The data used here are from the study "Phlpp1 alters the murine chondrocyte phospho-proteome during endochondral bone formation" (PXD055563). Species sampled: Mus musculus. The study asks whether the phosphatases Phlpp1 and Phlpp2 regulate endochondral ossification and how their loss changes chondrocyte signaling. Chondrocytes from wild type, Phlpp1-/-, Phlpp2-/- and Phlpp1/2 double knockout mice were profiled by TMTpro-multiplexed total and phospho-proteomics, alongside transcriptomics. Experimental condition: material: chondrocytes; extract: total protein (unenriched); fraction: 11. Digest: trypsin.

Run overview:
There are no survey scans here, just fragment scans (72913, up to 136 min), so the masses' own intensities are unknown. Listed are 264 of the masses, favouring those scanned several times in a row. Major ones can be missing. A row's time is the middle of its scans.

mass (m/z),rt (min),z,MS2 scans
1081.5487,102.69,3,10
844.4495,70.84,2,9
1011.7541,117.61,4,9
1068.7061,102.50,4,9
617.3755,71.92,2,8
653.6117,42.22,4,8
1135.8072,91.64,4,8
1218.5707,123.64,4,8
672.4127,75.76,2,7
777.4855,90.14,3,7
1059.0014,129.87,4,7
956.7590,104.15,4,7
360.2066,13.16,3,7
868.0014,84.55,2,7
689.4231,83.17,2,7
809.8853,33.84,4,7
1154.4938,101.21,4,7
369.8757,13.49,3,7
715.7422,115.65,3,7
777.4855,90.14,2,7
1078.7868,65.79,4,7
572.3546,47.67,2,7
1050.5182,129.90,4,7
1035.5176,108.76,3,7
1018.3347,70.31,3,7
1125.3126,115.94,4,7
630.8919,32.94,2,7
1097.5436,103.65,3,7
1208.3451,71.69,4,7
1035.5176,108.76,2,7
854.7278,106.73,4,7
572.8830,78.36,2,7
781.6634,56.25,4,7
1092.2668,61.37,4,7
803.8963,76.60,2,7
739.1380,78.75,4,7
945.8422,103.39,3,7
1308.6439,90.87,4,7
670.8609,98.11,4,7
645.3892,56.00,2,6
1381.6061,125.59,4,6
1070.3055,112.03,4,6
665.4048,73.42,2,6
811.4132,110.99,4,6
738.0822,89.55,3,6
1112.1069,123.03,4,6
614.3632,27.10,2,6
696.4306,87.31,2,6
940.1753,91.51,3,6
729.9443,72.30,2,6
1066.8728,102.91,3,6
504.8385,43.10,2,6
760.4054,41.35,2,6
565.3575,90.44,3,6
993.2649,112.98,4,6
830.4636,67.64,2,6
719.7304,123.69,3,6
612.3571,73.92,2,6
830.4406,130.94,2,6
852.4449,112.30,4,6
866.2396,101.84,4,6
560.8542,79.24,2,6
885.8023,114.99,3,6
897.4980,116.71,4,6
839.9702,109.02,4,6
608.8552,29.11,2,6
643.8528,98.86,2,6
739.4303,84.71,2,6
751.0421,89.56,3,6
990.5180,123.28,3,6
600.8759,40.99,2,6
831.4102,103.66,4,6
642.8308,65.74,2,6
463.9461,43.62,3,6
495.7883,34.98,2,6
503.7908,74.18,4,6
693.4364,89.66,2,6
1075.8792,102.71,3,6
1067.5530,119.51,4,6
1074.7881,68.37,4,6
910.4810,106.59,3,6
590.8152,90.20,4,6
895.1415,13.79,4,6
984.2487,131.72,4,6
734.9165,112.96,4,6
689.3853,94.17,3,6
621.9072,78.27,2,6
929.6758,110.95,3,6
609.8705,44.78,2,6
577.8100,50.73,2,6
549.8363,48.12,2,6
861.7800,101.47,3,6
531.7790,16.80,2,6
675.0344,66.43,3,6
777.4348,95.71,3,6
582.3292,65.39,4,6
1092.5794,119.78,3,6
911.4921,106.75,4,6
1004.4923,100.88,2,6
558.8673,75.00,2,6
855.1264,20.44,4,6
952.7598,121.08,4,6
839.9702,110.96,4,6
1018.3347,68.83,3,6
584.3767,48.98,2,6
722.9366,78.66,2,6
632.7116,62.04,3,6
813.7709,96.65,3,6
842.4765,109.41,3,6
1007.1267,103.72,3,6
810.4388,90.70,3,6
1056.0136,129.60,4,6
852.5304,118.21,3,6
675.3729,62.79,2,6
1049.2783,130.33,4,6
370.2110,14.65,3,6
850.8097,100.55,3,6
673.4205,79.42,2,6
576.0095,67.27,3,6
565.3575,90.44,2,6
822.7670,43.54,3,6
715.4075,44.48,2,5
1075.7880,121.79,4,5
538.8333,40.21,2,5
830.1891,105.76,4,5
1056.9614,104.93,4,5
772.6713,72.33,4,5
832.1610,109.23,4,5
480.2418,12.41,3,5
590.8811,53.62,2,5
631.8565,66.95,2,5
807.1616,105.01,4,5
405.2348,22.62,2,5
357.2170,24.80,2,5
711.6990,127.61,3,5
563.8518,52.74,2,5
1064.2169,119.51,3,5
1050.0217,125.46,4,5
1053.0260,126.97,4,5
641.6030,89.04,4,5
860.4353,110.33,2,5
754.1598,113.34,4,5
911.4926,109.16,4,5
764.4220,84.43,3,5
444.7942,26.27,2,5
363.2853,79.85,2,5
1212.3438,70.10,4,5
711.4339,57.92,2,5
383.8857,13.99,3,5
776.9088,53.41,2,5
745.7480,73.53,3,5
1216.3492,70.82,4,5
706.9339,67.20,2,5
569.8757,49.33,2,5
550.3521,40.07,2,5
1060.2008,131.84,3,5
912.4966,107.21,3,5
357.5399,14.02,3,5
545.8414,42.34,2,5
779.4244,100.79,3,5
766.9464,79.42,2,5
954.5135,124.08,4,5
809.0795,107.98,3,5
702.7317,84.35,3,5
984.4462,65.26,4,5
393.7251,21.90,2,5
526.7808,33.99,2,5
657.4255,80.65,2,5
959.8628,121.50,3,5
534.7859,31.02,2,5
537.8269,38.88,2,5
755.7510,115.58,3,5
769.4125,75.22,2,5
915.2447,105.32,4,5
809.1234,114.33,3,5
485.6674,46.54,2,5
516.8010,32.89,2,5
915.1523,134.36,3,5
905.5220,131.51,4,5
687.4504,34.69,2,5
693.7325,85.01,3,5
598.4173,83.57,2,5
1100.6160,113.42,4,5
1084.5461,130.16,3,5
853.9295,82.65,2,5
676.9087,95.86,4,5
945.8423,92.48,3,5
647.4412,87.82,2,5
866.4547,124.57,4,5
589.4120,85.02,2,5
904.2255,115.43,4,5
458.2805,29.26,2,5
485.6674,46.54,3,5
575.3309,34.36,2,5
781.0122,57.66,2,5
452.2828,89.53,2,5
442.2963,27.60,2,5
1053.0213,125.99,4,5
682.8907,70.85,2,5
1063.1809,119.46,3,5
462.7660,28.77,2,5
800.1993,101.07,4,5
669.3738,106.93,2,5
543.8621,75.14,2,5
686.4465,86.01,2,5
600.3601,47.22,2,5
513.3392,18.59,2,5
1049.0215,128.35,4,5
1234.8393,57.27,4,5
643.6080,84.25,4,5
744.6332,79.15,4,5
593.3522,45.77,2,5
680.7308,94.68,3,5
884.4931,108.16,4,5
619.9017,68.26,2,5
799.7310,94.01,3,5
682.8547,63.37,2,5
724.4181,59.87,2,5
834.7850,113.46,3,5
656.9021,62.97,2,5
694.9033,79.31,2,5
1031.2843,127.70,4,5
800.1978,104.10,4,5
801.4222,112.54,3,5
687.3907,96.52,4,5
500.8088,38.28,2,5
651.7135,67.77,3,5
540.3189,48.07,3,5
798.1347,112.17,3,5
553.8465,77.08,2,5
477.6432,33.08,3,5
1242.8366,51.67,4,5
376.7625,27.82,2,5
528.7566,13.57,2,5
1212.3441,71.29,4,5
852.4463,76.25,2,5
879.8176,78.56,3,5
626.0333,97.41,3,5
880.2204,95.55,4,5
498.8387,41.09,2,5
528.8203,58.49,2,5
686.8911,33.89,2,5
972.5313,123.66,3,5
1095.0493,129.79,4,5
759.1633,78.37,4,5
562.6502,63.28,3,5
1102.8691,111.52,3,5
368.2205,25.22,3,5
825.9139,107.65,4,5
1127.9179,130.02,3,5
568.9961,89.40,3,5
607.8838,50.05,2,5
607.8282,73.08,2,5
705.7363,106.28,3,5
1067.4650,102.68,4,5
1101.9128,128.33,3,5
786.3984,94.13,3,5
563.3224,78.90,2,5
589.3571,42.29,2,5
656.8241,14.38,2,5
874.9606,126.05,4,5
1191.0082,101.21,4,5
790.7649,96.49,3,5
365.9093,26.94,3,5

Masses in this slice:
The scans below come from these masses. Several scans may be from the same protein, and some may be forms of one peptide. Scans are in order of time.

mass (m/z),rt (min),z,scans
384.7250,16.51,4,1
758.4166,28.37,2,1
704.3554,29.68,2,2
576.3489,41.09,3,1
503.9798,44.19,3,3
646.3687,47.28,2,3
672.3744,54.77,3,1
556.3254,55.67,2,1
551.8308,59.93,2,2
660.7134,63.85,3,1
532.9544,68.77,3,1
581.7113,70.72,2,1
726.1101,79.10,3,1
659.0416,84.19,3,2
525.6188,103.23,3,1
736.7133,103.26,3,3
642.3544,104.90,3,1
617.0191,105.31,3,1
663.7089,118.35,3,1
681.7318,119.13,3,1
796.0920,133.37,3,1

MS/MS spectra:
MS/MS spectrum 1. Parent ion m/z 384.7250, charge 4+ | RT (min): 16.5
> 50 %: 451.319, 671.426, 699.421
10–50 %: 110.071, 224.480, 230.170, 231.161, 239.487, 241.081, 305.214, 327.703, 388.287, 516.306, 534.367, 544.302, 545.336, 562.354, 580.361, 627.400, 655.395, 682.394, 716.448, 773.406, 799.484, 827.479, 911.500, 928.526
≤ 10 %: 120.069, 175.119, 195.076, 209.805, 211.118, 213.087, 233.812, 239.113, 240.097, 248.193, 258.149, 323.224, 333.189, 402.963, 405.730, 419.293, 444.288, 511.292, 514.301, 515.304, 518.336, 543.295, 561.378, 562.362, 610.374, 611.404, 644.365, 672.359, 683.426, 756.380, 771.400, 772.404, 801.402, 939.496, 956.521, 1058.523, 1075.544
Fragment assignments:
y1	451.32
y2	580.36
b1++	231.16
b2	562.36
b3	699.42
b3+++	233.81
b4	827.48
b5	956.52
y2-H2O	562.35
b2-NH3	545.34
b3-NH3	682.39
b4-NH3++	405.73
b5-NH3	939.50
a2	534.37
a3	671.43
a4	799.48
a5	928.53
internal TH-CO	211.12
internal TH	239.11
imm(H)	110.07
whole tag	305.21
Rank 1: (tmtpro)-RTHQEEK(tmtpro)
Certainty: 99%
Alternatives: none found
Protein: Septin-11 (Septin11, Q8C1B7)

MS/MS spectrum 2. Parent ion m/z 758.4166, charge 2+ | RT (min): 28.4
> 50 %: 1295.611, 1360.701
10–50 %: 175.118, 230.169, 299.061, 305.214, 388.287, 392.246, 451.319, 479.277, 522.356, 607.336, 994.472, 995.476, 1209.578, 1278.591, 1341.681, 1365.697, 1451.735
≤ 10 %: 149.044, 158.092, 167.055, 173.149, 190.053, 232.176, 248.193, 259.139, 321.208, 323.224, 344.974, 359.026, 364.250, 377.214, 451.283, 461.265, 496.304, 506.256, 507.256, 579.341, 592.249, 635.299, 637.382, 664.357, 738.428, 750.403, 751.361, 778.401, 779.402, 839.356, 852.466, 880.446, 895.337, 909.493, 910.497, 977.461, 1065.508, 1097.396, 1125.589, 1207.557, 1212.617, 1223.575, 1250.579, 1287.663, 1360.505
Fragment assignments:
y1	451.32
y2	522.36
y3	637.38
y4	738.43
y5	852.47
y6	909.49
b1	392.25
b2	479.28
b3	607.34
b4	664.36
b5	778.40
b7	994.47
b8	1065.51
b2-H2O	461.27
a1	364.25
a2	451.28
a3	579.34
a5	750.40
whole tag	305.21
Rank 1: (tmtpro)-SSQGNTDAK(tmtpro)
Certainty: 99%
Alternatives: none found
Protein: RNA-binding protein 33 (Rbm33, Q9CXK9)

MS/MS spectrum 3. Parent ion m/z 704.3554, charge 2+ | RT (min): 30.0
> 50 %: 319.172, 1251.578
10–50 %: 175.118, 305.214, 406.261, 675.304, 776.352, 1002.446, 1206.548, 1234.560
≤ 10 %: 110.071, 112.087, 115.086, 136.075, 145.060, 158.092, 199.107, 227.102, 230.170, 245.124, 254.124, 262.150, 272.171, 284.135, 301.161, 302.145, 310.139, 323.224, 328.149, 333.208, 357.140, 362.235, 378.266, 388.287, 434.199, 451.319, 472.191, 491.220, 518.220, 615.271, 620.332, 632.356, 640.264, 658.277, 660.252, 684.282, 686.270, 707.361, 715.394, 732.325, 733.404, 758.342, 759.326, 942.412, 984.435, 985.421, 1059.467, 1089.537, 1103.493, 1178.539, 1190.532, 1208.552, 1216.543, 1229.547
Fragment assignments:
y1	175.12
y2	262.15
y3	319.17
y4	434.20
y5	491.22
y7	675.30
y8	776.35
y10	1002.45
b1	406.26
b3	632.36
b4	733.40
b8	1089.54
y1-NH3	158.09
y2-NH3	245.12
y3-H2O	301.16
y3-NH3	302.15
y7-NH3	658.28
y8-H2O	758.34
y8-NH3	759.33
y10-H2O	984.44
y10-NH3	985.42
b4-H2O	715.39
a1	378.27
internal SG	145.06
internal TP	199.11
internal PE	227.10
internal PET-H2O	310.14
internal PET	328.15
internal PSGD	357.14
imm(R-NH3)	112.09
whole tag	305.21
Rank 1: (tmtpro)-TPETPSGDGSR
Certainty: 99%
Alternatives: none found
Protein: TRIO and F-actin-binding protein (Triobp, Q99KW3)

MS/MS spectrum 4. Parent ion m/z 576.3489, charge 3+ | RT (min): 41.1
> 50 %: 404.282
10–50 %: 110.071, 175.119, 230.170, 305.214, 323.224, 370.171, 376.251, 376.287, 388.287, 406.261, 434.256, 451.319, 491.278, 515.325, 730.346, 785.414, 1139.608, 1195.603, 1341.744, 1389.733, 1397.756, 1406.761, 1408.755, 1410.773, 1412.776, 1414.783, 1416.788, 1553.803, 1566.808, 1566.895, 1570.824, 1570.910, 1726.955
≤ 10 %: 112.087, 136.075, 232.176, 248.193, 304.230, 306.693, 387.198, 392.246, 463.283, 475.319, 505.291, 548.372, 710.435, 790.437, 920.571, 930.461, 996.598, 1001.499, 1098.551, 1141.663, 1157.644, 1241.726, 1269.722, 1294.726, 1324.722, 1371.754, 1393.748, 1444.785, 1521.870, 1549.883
Fragment assignments:
y1	451.32
y4	710.44
y6	920.57
b1	406.26
b5-NH3	790.44
b9-H2O	1157.64
imm(R-NH3)	112.09
whole tag	305.21
Rank 1: (tmtpro)-TSTGRPLGTTK(tmtpro)
Certainty: 90%
Alternatives: none found
Protein: UPF0461 protein C5orf24 homolog (Q80X32)

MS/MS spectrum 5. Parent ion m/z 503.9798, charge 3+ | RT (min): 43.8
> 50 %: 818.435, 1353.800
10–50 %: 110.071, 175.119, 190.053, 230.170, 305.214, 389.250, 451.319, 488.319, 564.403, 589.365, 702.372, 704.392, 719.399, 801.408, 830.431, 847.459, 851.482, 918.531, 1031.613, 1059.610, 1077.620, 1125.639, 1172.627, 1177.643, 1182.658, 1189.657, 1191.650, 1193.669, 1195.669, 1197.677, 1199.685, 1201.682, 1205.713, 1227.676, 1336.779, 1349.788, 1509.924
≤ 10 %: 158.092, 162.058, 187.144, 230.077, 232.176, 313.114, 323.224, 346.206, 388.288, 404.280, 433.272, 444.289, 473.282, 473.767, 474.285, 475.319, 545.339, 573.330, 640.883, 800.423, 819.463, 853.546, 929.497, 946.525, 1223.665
Fragment assignments:
y1	451.32
y2	564.40
b3	719.40
b4	847.46
b5	946.53
b5++	473.77
b6	1059.61
y6-H2O	1031.61
b2-NH3	573.33
b3-NH3	702.37
b4-NH3	830.43
b5-NH3	929.50
a4	819.46
a5	918.53
p	1509.92
whole tag	305.21
Rank 1: (tmtpro)-REEQVIK(tmtpro)
Certainty: 90%
Alternatives: none found
Protein: Transducin beta-like protein 3 (Tbl3, Q8C4J7)

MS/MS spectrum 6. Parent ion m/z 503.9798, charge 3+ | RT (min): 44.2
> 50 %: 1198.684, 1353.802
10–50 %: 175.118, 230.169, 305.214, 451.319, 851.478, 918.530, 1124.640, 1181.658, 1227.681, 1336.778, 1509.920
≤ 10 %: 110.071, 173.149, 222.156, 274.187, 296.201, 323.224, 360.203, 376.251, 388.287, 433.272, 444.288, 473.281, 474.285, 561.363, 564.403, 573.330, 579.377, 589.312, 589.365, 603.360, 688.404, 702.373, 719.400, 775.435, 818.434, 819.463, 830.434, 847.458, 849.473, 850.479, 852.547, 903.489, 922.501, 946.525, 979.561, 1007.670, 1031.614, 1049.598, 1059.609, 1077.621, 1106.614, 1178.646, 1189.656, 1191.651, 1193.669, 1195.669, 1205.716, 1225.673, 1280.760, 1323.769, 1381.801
The same precursor as scan 5 and at about the same time. The peaks in common include that scan's b3, b4, b5, b6, y1 and y2.
Fragment assignments:
y1	451.32
y2	564.40
b3	719.40
b3++	360.20
b4	847.46
b5	946.53
b6	1059.61
b2-NH3	573.33
b3-NH3	702.37
b4-NH3	830.43
a4	819.46
a5	918.53
a6	1031.61
p	1509.92
whole tag	305.21
Rank 1: (tmtpro)-REEQVIK(tmtpro)
Certainty: 98%
Alternatives: none found
Protein: Transducin beta-like protein 3 (Tbl3, Q8C4J7)

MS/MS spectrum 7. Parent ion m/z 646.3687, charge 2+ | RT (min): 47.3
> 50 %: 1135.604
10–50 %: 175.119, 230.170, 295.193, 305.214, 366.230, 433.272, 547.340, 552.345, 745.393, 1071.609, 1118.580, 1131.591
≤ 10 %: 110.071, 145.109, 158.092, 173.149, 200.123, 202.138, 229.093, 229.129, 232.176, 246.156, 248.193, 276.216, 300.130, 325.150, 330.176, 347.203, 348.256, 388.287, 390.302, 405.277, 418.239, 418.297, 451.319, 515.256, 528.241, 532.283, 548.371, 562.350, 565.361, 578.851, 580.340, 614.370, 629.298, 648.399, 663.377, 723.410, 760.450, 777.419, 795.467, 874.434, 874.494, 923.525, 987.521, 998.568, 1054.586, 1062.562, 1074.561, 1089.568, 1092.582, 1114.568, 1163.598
Fragment assignments:
y1	175.12
y2	246.16
y3	347.20
y4	418.24
y5	532.28
y7	745.39
y8	874.43
b1	418.30
b2	547.34
b4	760.45
b5	874.49
y1-NH3	158.09
y2-NH3	229.13
y3-NH3	330.18
y5-NH3	515.26
y6-NH3	629.30
a1	390.30
whole tag	305.21
Rank 1: (tmtpro)-IEVNNATAR
Certainty: 99%
Alternatives: none found
Protein: RNA binding protein fox-1 homolog 1 (Rbfox1, Q9JJ43) (or a close relative)

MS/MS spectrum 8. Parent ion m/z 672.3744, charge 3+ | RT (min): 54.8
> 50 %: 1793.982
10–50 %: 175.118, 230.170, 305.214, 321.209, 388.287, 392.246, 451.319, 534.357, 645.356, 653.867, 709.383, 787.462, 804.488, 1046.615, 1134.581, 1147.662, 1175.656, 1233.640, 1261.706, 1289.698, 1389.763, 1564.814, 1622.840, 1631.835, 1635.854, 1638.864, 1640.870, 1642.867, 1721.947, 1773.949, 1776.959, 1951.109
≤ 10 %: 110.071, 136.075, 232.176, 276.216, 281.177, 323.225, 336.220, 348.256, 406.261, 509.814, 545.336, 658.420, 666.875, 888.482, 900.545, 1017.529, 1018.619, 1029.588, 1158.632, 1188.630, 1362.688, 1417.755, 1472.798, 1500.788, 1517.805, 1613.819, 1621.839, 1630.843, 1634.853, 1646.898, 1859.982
Fragment assignments:
y1	451.32
b1	406.26
b4	804.49
b6	1046.62
b7	1175.66
b8	1289.70
b8++	645.36
b9	1417.76
b9++	709.38
y2-CH4SO	534.36
b2-NH3	545.34
b3-NH3	658.42
b4-NH3	787.46
b5-NH3	900.55
b6-NH3	1029.59
b7-NH3	1158.63
b10-CH4SO	1500.79
a6	1018.62
a7	1147.66
a8	1261.71
a9	1389.76
whole tag	305.21
Rank 1: (tmtpro)-TRLELEENQM(ox)K(tmtpro)
Certainty: 99%
Alternatives: none found
Protein: ATP-binding cassette sub-family F member 2 (Abcf2, Q99LE6)

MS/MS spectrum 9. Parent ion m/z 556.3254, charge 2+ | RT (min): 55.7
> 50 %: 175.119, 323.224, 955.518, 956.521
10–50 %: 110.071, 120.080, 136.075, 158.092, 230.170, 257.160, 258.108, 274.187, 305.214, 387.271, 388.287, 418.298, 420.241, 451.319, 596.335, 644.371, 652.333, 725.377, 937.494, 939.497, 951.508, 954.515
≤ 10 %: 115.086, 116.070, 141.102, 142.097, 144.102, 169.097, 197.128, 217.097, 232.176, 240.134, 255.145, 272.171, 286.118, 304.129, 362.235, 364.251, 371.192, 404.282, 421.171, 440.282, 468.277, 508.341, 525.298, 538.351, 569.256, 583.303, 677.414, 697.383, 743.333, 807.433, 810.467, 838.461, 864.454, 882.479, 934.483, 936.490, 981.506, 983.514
Fragment assignments:
y1	175.12
y2	274.19
y3	387.27
y6	644.37
b1	468.28
b2	525.30
b3	596.34
b4	725.38
b5	838.46
y1-NH3	158.09
y2-NH3	257.16
a1	440.28
a4	697.38
a5	810.47
internal GAE	258.11
internal GAEI	371.19
imm(Y)	136.08
whole tag	305.21
Rank 1: (tmtpro)-YGAEIVR
Certainty: 99%
Alternatives: none found
Protein: Carbohydrate sulfotransferase 14 (Chst14, Q80V53)

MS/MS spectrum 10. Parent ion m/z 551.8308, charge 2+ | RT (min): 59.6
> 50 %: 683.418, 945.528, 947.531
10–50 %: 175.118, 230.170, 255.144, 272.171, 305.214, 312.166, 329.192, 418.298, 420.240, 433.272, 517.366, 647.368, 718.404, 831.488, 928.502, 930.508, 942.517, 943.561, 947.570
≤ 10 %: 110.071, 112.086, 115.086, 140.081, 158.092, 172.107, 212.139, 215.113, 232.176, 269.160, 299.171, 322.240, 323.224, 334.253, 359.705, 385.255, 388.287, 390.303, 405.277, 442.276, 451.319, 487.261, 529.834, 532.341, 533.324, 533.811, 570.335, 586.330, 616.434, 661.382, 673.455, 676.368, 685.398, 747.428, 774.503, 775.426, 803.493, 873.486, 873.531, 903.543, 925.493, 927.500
Fragment assignments:
y1	175.12
y2	272.17
y3	385.26
y4	442.28
y5	570.34
y6	683.42
b1	420.24
b2	533.32
b3	661.38
b4	718.40
b5	831.49
y1-NH3	158.09
y2-NH3	255.14
a5	803.49
internal IQG	299.17
imm(R-NH3)	112.09
whole tag	305.21
Rank 1: (tmtpro)-DIQGLPR
Certainty: 99%
Alternatives: none found
Protein: EH domain-containing protein 2 (Ehd2, Q8BH64)

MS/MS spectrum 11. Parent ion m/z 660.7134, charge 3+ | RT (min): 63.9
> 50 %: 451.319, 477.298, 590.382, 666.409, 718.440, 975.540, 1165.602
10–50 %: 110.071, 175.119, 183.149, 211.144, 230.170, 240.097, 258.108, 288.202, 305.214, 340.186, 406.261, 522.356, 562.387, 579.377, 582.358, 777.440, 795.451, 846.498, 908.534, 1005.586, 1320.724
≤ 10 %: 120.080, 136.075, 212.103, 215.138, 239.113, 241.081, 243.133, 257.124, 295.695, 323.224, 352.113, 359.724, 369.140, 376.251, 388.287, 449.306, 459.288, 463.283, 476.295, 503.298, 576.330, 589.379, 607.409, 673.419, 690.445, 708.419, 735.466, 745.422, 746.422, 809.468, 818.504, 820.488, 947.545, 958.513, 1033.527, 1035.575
Fragment assignments:
y1	451.32
y2	522.36
y3	579.38
y4	666.41
y5	795.45
y6	908.53
y7	1005.59
y7++	503.30
b1	406.26
b2	477.30
b3	590.38
b4	718.44
b5	846.50
b6	975.54
y5-H2O	777.44
b2-H2O	459.29
b6-NH3	958.51
a2	449.31
a3	562.39
a4	690.45
a5	818.50
a6	947.55
internal PL-CO	183.15
internal PL	211.14
internal LE-CO	215.14
internal QE-H2O	240.10
internal LE	243.13
internal QQ	257.12
internal QE	258.11
internal EPL	340.19
whole tag	305.21
Rank 1: (tmtpro)-TAIQQEPLESGAK(tmtpro)
Certainty: 99%
Alternatives: none found
Protein: YLP motif-containing protein 1 (Ylpm1, Q9R0I7)
Probably co-isolated: (tmtpro)-ASPLFSQHTAADK(tmtpro) (3+), giving b2 463.28, b4 673.42, y4 708.42, y5 809.47, b5 820.49, b7 1035.58

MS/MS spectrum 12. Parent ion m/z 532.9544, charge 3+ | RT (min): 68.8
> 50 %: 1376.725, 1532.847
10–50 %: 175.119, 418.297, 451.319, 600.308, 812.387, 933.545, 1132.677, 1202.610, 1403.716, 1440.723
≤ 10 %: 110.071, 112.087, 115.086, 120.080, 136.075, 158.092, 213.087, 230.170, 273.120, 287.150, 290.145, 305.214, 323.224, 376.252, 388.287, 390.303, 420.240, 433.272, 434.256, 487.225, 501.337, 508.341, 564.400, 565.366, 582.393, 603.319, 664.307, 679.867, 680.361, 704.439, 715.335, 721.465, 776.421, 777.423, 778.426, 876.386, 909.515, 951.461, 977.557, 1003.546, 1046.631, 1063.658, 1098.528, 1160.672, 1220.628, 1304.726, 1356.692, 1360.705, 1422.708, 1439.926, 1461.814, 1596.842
Fragment assignments:
y1	175.12
y2	290.15
y5	664.31
y7	876.39
b1	418.30
b2	565.37
b3	721.47
b5	933.55
b6	1046.63
b7	1160.67
y1-NH3	158.09
y2-NH3	273.12
y4-CH4SO	487.23
y5-CH4SO	600.31
y6-CH4SO	715.34
y7-CH4SO	812.39
b3-NH3	704.44
a1	390.30
a7	1132.68
p	1596.84
imm(R-NH3)	112.09
imm(F)	120.08
whole tag	305.21
Rank 1: (tmtpro)-LFRPDLNM(ox)DR
Certainty: 99%
Alternatives: none found
Protein: Branched-chain-amino-acid aminotransferase, cytosolic (Bcat1, P24288)

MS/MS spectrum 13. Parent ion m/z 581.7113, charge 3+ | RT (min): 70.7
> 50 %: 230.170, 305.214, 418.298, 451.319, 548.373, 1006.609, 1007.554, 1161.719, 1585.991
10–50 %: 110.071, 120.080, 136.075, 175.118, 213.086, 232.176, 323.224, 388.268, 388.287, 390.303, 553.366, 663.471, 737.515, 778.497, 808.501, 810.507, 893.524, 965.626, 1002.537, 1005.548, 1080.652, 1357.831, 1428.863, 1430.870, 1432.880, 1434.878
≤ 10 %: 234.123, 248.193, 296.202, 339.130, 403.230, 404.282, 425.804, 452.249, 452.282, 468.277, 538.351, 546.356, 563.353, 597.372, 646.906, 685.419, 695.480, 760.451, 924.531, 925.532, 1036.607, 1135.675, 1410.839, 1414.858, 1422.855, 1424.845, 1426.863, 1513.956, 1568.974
Fragment assignments:
y1	451.32
y3	663.47
y4	778.50
y5	893.52
y6	1006.61
b1	737.52
b2++	425.80
b3	965.63
b4	1080.65
b5++	597.37
b6++	646.91
whole tag	305.21
Rank 1: (tmtpro)-K(tmtpro)LN(deam)DLVK(tmtpro)
Certainty: 99%
Alternatives: none found
Protein: EH domain-containing protein 2 (Ehd2, Q8BH64)

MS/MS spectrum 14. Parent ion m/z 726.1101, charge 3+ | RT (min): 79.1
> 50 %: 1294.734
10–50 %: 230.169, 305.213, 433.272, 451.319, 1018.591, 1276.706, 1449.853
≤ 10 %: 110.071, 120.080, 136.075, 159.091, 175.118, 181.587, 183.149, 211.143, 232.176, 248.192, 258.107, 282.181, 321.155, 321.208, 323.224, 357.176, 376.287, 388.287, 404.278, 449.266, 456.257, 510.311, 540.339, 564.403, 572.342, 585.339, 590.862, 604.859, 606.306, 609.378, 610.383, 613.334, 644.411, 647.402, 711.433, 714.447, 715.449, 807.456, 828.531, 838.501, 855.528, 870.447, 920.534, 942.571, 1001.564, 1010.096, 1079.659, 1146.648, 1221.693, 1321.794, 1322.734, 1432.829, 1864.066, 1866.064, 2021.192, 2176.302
Fragment assignments:
y1	451.32
y2	564.40
y4	855.53
b1	404.28
b4	1079.66
b4++	540.34
b5++	604.86
b6	1321.79
b7	1449.85
y4-NH3	838.50
y8-H2O	1322.73
b7-NH3	1432.83
a1	376.29
p	2176.30
internal NEL	357.18
imm(Y)	136.08
whole tag	305.21
Rank 1: (tmtpro)-VK(tmtpro)ENELQYLK(tmtpro)
Certainty: 99%
Alternatives: none found
Protein: TRIO and F-actin-binding protein (Triobp, Q99KW3)

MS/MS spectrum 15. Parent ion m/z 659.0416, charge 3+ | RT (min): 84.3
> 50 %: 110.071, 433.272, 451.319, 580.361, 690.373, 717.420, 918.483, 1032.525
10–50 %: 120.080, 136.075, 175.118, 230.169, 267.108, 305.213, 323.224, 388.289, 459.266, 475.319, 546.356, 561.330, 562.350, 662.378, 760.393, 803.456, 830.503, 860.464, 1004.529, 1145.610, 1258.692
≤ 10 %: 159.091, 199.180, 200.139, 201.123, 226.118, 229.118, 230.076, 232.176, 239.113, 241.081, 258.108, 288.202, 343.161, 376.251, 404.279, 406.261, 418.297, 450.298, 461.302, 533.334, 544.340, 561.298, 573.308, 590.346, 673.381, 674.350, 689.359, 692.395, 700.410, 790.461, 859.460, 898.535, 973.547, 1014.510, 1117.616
Fragment assignments:
y1	451.32
y2	580.36
y3	717.42
y4	830.50
b1	433.27
b2	561.33
b3	690.37
b4	803.46
b5	918.48
b6	1032.53
b7	1145.61
b8	1258.69
y2-H2O	562.35
b6-H2O	1014.51
a2	533.33
a3	662.38
a6	1004.53
a7	1117.62
internal LD-CO	201.12
internal LD	229.12
internal DN	230.08
internal HE-CO	239.11
internal QE	258.11
internal HE	267.11
internal LDN	343.16
imm(H)	110.07
whole tag	305.21
Rank 1: (tmtpro)-QQELDNLLHEK(tmtpro)
Certainty: 99%
Alternatives: none found
Protein: Transducin beta-like protein 3 (Tbl3, Q8C4J7)

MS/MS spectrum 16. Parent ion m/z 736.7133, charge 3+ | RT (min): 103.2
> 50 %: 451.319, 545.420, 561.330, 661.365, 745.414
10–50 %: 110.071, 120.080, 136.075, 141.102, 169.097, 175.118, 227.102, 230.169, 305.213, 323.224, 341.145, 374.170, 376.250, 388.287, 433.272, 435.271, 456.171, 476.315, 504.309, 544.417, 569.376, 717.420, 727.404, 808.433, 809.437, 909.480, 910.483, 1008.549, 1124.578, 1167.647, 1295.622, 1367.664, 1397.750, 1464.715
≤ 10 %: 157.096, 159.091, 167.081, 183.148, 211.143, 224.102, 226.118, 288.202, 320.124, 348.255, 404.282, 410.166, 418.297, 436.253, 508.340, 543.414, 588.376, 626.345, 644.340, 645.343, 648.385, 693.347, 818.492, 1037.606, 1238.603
Fragment assignments:
y1	175.12
y2	288.20
y3	435.27
y5	661.37
y6	808.43
y7	909.48
y8	1008.55
y10	1238.60
y11	1295.62
b1	376.25
b2	433.27
b3	504.31
b4	561.33
b6	745.41
y5-NH3	644.34
b6-H2O	727.40
a1	348.26
a3	476.32
a6	717.42
internal PA-CO	141.10
internal PA	169.10
internal AGP	226.12
internal PE	227.10
internal PAGD	341.15
internal FPE	374.17
internal PAGDD	456.17
imm(F)	120.08
whole tag	305.21
Rank 1: (tmtpro)-AGAGPSPAGDDVTFPEFLR
Certainty: 99%
Alternatives: none found
Protein: Carbohydrate sulfotransferase 14 (Chst14, Q80V53)

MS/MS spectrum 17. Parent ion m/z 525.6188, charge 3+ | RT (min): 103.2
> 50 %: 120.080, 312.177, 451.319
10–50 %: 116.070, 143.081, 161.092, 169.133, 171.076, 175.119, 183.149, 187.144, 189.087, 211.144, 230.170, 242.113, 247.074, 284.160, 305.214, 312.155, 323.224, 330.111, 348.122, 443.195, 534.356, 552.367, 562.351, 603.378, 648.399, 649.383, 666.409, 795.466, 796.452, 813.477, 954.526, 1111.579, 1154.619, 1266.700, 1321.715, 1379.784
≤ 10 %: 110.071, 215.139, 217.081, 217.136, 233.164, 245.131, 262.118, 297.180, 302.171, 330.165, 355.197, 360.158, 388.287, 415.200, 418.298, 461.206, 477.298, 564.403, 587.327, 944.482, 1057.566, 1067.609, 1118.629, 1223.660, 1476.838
Fragment assignments:
y1	451.32
y2	552.37
y3	666.41
y4	813.48
b2	189.09
b3	302.17
y2-H2O	534.36
y3-H2O	648.40
y3-NH3	649.38
y4-H2O	795.47
y4-NH3	796.45
b2-H2O	171.08
b3-H2O	284.16
b4-H2O	415.20
a2	161.09
internal DTL-H2O	312.16
internal MDT-H2O	330.11
internal DTL	330.17
internal MDT	348.12
internal LMD	360.16
internal TLMD	461.21
imm(F)	120.08
whole tag	305.21
Rank 1: STLMDTLFNTK(tmtpro)
Certainty: 99%
Alternatives: none found
Protein: Septin-11 (Septin11, Q8C1B7) (or a close relative)

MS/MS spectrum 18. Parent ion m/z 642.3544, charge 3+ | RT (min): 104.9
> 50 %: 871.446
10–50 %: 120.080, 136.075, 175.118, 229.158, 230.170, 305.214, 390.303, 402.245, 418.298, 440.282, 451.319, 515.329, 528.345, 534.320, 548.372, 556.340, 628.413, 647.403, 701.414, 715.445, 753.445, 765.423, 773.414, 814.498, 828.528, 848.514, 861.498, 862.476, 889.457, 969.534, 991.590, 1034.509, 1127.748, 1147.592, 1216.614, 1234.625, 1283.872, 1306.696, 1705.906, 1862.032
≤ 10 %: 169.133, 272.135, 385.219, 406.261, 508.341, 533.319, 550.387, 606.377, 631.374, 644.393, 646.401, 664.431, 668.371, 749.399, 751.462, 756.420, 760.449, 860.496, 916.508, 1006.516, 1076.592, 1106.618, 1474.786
Fragment assignments:
y1	451.32
y2	508.34
y3	668.37
y4	765.42
y5	862.48
b1	406.26
b3	606.38
b4	753.45
b5	916.51
imm(F)	120.08
imm(Y)	136.08
whole tag	305.21
Rank 1: (tmtpro)-TLSFYFPPC(cam)GK(tmtpro)
Certainty: 99%
Alternatives: none found
Protein: ATP-binding cassette sub-family F member 2 (Abcf2, Q99LE6)
Probably co-isolated: (tmtpro)-IPEGLFDPSNVK(tmtpro) (3+), giving y2 550.39, b3 644.39, y3 664.43, b4 701.41, y4 751.46, b5 814.50, y5 848.51, b7 1076.59

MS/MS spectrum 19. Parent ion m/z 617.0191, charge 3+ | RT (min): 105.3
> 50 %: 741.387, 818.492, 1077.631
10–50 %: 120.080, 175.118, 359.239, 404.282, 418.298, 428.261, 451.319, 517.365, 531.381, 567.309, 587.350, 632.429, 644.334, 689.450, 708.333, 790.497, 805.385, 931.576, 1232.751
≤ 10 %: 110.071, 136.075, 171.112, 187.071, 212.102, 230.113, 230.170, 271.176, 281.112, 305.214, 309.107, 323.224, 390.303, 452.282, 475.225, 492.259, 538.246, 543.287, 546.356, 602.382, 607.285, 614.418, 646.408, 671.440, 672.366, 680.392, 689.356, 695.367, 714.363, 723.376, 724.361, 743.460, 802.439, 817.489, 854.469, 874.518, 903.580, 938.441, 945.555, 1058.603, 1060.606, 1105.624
Fragment assignments:
y1	175.12
y4	492.26
y5	607.29
y6	708.33
y7	805.39
b1	418.30
b2	531.38
b3	632.43
b4	689.45
b5	818.49
b6	931.58
y2-NH3	271.18
y4-CH4SO	428.26
y5-CH4SO	543.29
y6-CH4SO	644.33
y7-CH4SO	741.39
y8-CH4SO	854.47
b3-H2O	614.42
b4-H2O	671.44
a1	390.30
a5	790.50
a6	903.58
whole tag	305.21
Rank 1: (tmtpro)-LLTGELLPTDGM(ox)IR
Certainty: 99%
Alternatives: none found
Protein: ATP-binding cassette sub-family F member 2 (Abcf2, Q99LE6)

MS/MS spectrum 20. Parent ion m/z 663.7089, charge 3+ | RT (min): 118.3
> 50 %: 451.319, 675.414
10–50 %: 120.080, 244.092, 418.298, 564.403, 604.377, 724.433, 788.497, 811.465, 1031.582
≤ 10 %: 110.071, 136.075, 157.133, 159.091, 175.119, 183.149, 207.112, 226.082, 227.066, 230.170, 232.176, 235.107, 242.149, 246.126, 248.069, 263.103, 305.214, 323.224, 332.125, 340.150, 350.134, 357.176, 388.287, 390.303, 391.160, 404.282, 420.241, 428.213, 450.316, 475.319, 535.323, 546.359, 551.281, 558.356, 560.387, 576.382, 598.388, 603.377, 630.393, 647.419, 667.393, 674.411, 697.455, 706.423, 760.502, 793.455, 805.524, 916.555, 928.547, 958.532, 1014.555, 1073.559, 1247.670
Fragment assignments:
y1	451.32
y2	564.40
y3	724.43
y4	811.47
y5	958.53
y6	1073.56
b1	418.30
b2	604.38
b3	675.41
b4	788.50
b5	916.56
b6	1031.58
y3-H2O	706.42
y4-H2O	793.46
b6-NH3	1014.56
b8-H2O	1247.67
a1	390.30
a2	576.38
a3	647.42
a4	760.50
internal FS-CO	207.11
internal FS	235.11
internal LQ	242.15
internal QD	244.09
internal SC(cam)	248.07
internal DF	263.10
internal DFS-H2O	332.13
internal DFS	350.13
internal LQD	357.18
internal QDF	391.16
internal ALQD	428.21
imm(F)	120.08
imm(W)	159.09
whole tag	305.21
Rank 1: (tmtpro)-LWALQDFSC(cam)LK(tmtpro)
Certainty: 99%
Alternatives: none found
Protein: Transducin beta-like protein 3 (Tbl3, Q8C4J7)

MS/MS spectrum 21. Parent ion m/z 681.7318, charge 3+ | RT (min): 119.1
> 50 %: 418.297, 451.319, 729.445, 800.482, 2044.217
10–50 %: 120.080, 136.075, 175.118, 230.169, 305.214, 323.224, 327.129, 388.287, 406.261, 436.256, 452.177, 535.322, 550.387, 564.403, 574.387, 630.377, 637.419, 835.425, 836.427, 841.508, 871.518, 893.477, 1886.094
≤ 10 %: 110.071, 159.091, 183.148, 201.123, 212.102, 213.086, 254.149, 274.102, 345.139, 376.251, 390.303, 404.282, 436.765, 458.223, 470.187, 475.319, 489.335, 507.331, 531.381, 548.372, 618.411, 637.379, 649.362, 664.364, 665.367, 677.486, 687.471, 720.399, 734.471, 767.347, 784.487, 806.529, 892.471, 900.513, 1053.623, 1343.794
Fragment assignments:
y1	451.32
y2	550.39
y3	637.42
y4	784.49
y5	841.51
b1	418.30
b3	630.38
b4	729.45
b5	800.48
b6	871.52
y10-NH3++	649.36
b8-H2O	1053.62
a1	390.30
internal LS	201.12
internal PD	213.09
imm(F)	120.08
whole tag	305.21
Rank 1: (tmtpro)-IPDVAALSMGFSVK(tmtpro)
Certainty: 99%
Alternatives: none found
Protein: Renin receptor (Atp6ap2, Q9CYN9)

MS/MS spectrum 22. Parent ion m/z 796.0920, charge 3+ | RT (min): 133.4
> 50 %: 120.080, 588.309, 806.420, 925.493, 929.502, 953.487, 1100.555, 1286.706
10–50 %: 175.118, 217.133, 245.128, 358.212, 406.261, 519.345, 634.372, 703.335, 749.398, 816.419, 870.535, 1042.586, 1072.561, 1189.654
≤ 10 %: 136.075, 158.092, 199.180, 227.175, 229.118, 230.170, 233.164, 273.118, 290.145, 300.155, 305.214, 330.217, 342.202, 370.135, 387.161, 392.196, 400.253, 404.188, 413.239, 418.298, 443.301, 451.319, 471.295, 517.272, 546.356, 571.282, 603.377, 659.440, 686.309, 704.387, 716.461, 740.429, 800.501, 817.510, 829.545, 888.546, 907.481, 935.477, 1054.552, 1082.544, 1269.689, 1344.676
Fragment assignments:
y1	175.12
y2	290.15
y3	404.19
y4	517.27
y5	588.31
y6	703.34
y7	816.42
y8	929.50
y9	1042.59
y10	1189.65
y11	1286.71
b1	406.26
b2	519.35
b3	634.37
b4	749.40
b5	806.42
b6	953.49
b7	1100.56
b9	1344.68
y1-NH3	158.09
y2-NH3	273.12
y3-NH3	387.16
y5-NH3	571.28
y6-NH3	686.31
y11-NH3	1269.69
b6-H2O	935.48
b7-H2O	1082.54
a6	925.49
a7	1072.56
internal II-CO	199.18
internal FP-CO	217.13
internal II	227.18
internal LD	229.12
internal FP	245.13
internal LDA	300.16
internal ILD	342.20
internal PFI	358.21
internal FFP	392.20
internal ILDA	413.24
internal PFII	471.30
imm(F)	120.08
whole tag	305.21
Rank 1: (tmtpro)-TLDDGFFPFIILDAINDR
Certainty: 99%
Alternatives: none found
Protein: YLP motif-containing protein 1 (Ylpm1, Q9R0I7)

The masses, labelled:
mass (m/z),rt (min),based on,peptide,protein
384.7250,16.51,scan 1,(tmtpro)-RTHQEEK(tmtpro),Septin11
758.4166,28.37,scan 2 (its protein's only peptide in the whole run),(tmtpro)-SSQGNTDAK(tmtpro),Rbm33 (rests on one peptide)
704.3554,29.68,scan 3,(tmtpro)-TPETPSGDGSR,Triobp
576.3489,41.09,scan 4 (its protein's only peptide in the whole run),(tmtpro)-TSTGRPLGTTK(tmtpro),UPF0461 protein C5orf24 homolog (Q80X32) (rests on one peptide)
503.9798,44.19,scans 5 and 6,(tmtpro)-REEQVIK(tmtpro),Tbl3
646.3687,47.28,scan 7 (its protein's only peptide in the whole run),(tmtpro)-IEVNNATAR,Rbfox1 (or a close relative) (rests on one peptide)
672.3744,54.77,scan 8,(tmtpro)-TRLELEENQM(ox)K(tmtpro),Abcf2
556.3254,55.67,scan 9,(tmtpro)-YGAEIVR,Chst14
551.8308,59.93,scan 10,(tmtpro)-DIQGLPR,Ehd2
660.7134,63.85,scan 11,(tmtpro)-TAIQQEPLESGAK(tmtpro),Ylpm1
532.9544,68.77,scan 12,(tmtpro)-LFRPDLNM(ox)DR,Bcat1
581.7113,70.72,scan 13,(tmtpro)-K(tmtpro)LN(deam)DLVK(tmtpro),Ehd2
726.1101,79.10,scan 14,(tmtpro)-VK(tmtpro)ENELQYLK(tmtpro),Triobp
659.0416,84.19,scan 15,(tmtpro)-QQELDNLLHEK(tmtpro),Tbl3
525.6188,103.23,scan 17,STLMDTLFNTK(tmtpro),Septin11 (or a close relative)
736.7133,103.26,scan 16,(tmtpro)-AGAGPSPAGDDVTFPEFLR,Chst14
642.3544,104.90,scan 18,(tmtpro)-TLSFYFPPC(cam)GK(tmtpro),Abcf2
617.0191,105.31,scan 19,(tmtpro)-LLTGELLPTDGM(ox)IR,Abcf2
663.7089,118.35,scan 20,(tmtpro)-LWALQDFSC(cam)LK(tmtpro),Tbl3
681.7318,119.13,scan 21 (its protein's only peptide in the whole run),(tmtpro)-IPDVAALSMGFSVK(tmtpro),Atp6ap2 (rests on one peptide)
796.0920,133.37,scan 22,(tmtpro)-TLDDGFFPFIILDAINDR,Ylpm1

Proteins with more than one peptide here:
- Scans 1 and 17: 2 peptides of Septin-11 (Septin11, Q8C1B7). These scans cover residues 55-65 and 372-378 of its 431 residues. 1 of the peptides could also come from a close relative.
- Scans 3 and 14: 2 peptides of TRIO and F-actin-binding protein (Triobp, Q99KW3). These scans cover residues 1647-1657 and 1938-1947 of its 2014 residues.
- Scans 5, 6, 15 and 20: 3 peptides of Transducin beta-like protein 3 (Tbl3, Q8C4J7). These scans cover residues 547-557 and 647-664 of its 801 residues.
- Scans 8, 18 and 19: 3 peptides of ATP-binding cassette sub-family F member 2 (Abcf2, Q99LE6). These scans cover residues 321-331, 385-395 and 447-460 of its 628 residues.
- Scans 9 and 16: 2 peptides of Carbohydrate sulfotransferase 14 (Chst14, Q80V53). These scans cover residues 237-243 and 247-265 of its 376 residues.
- Scans 10 and 13: 2 peptides of EH domain-containing protein 2 (Ehd2, Q8BH64). These scans cover residues 281-287 and 293-299 of its 543 residues.
- Scans 11 and 22: 2 peptides of YLP motif-containing protein 1 (Ylpm1, Q9R0I7). These scans cover residues 209-221 and 1160-1177 of its 1386 residues.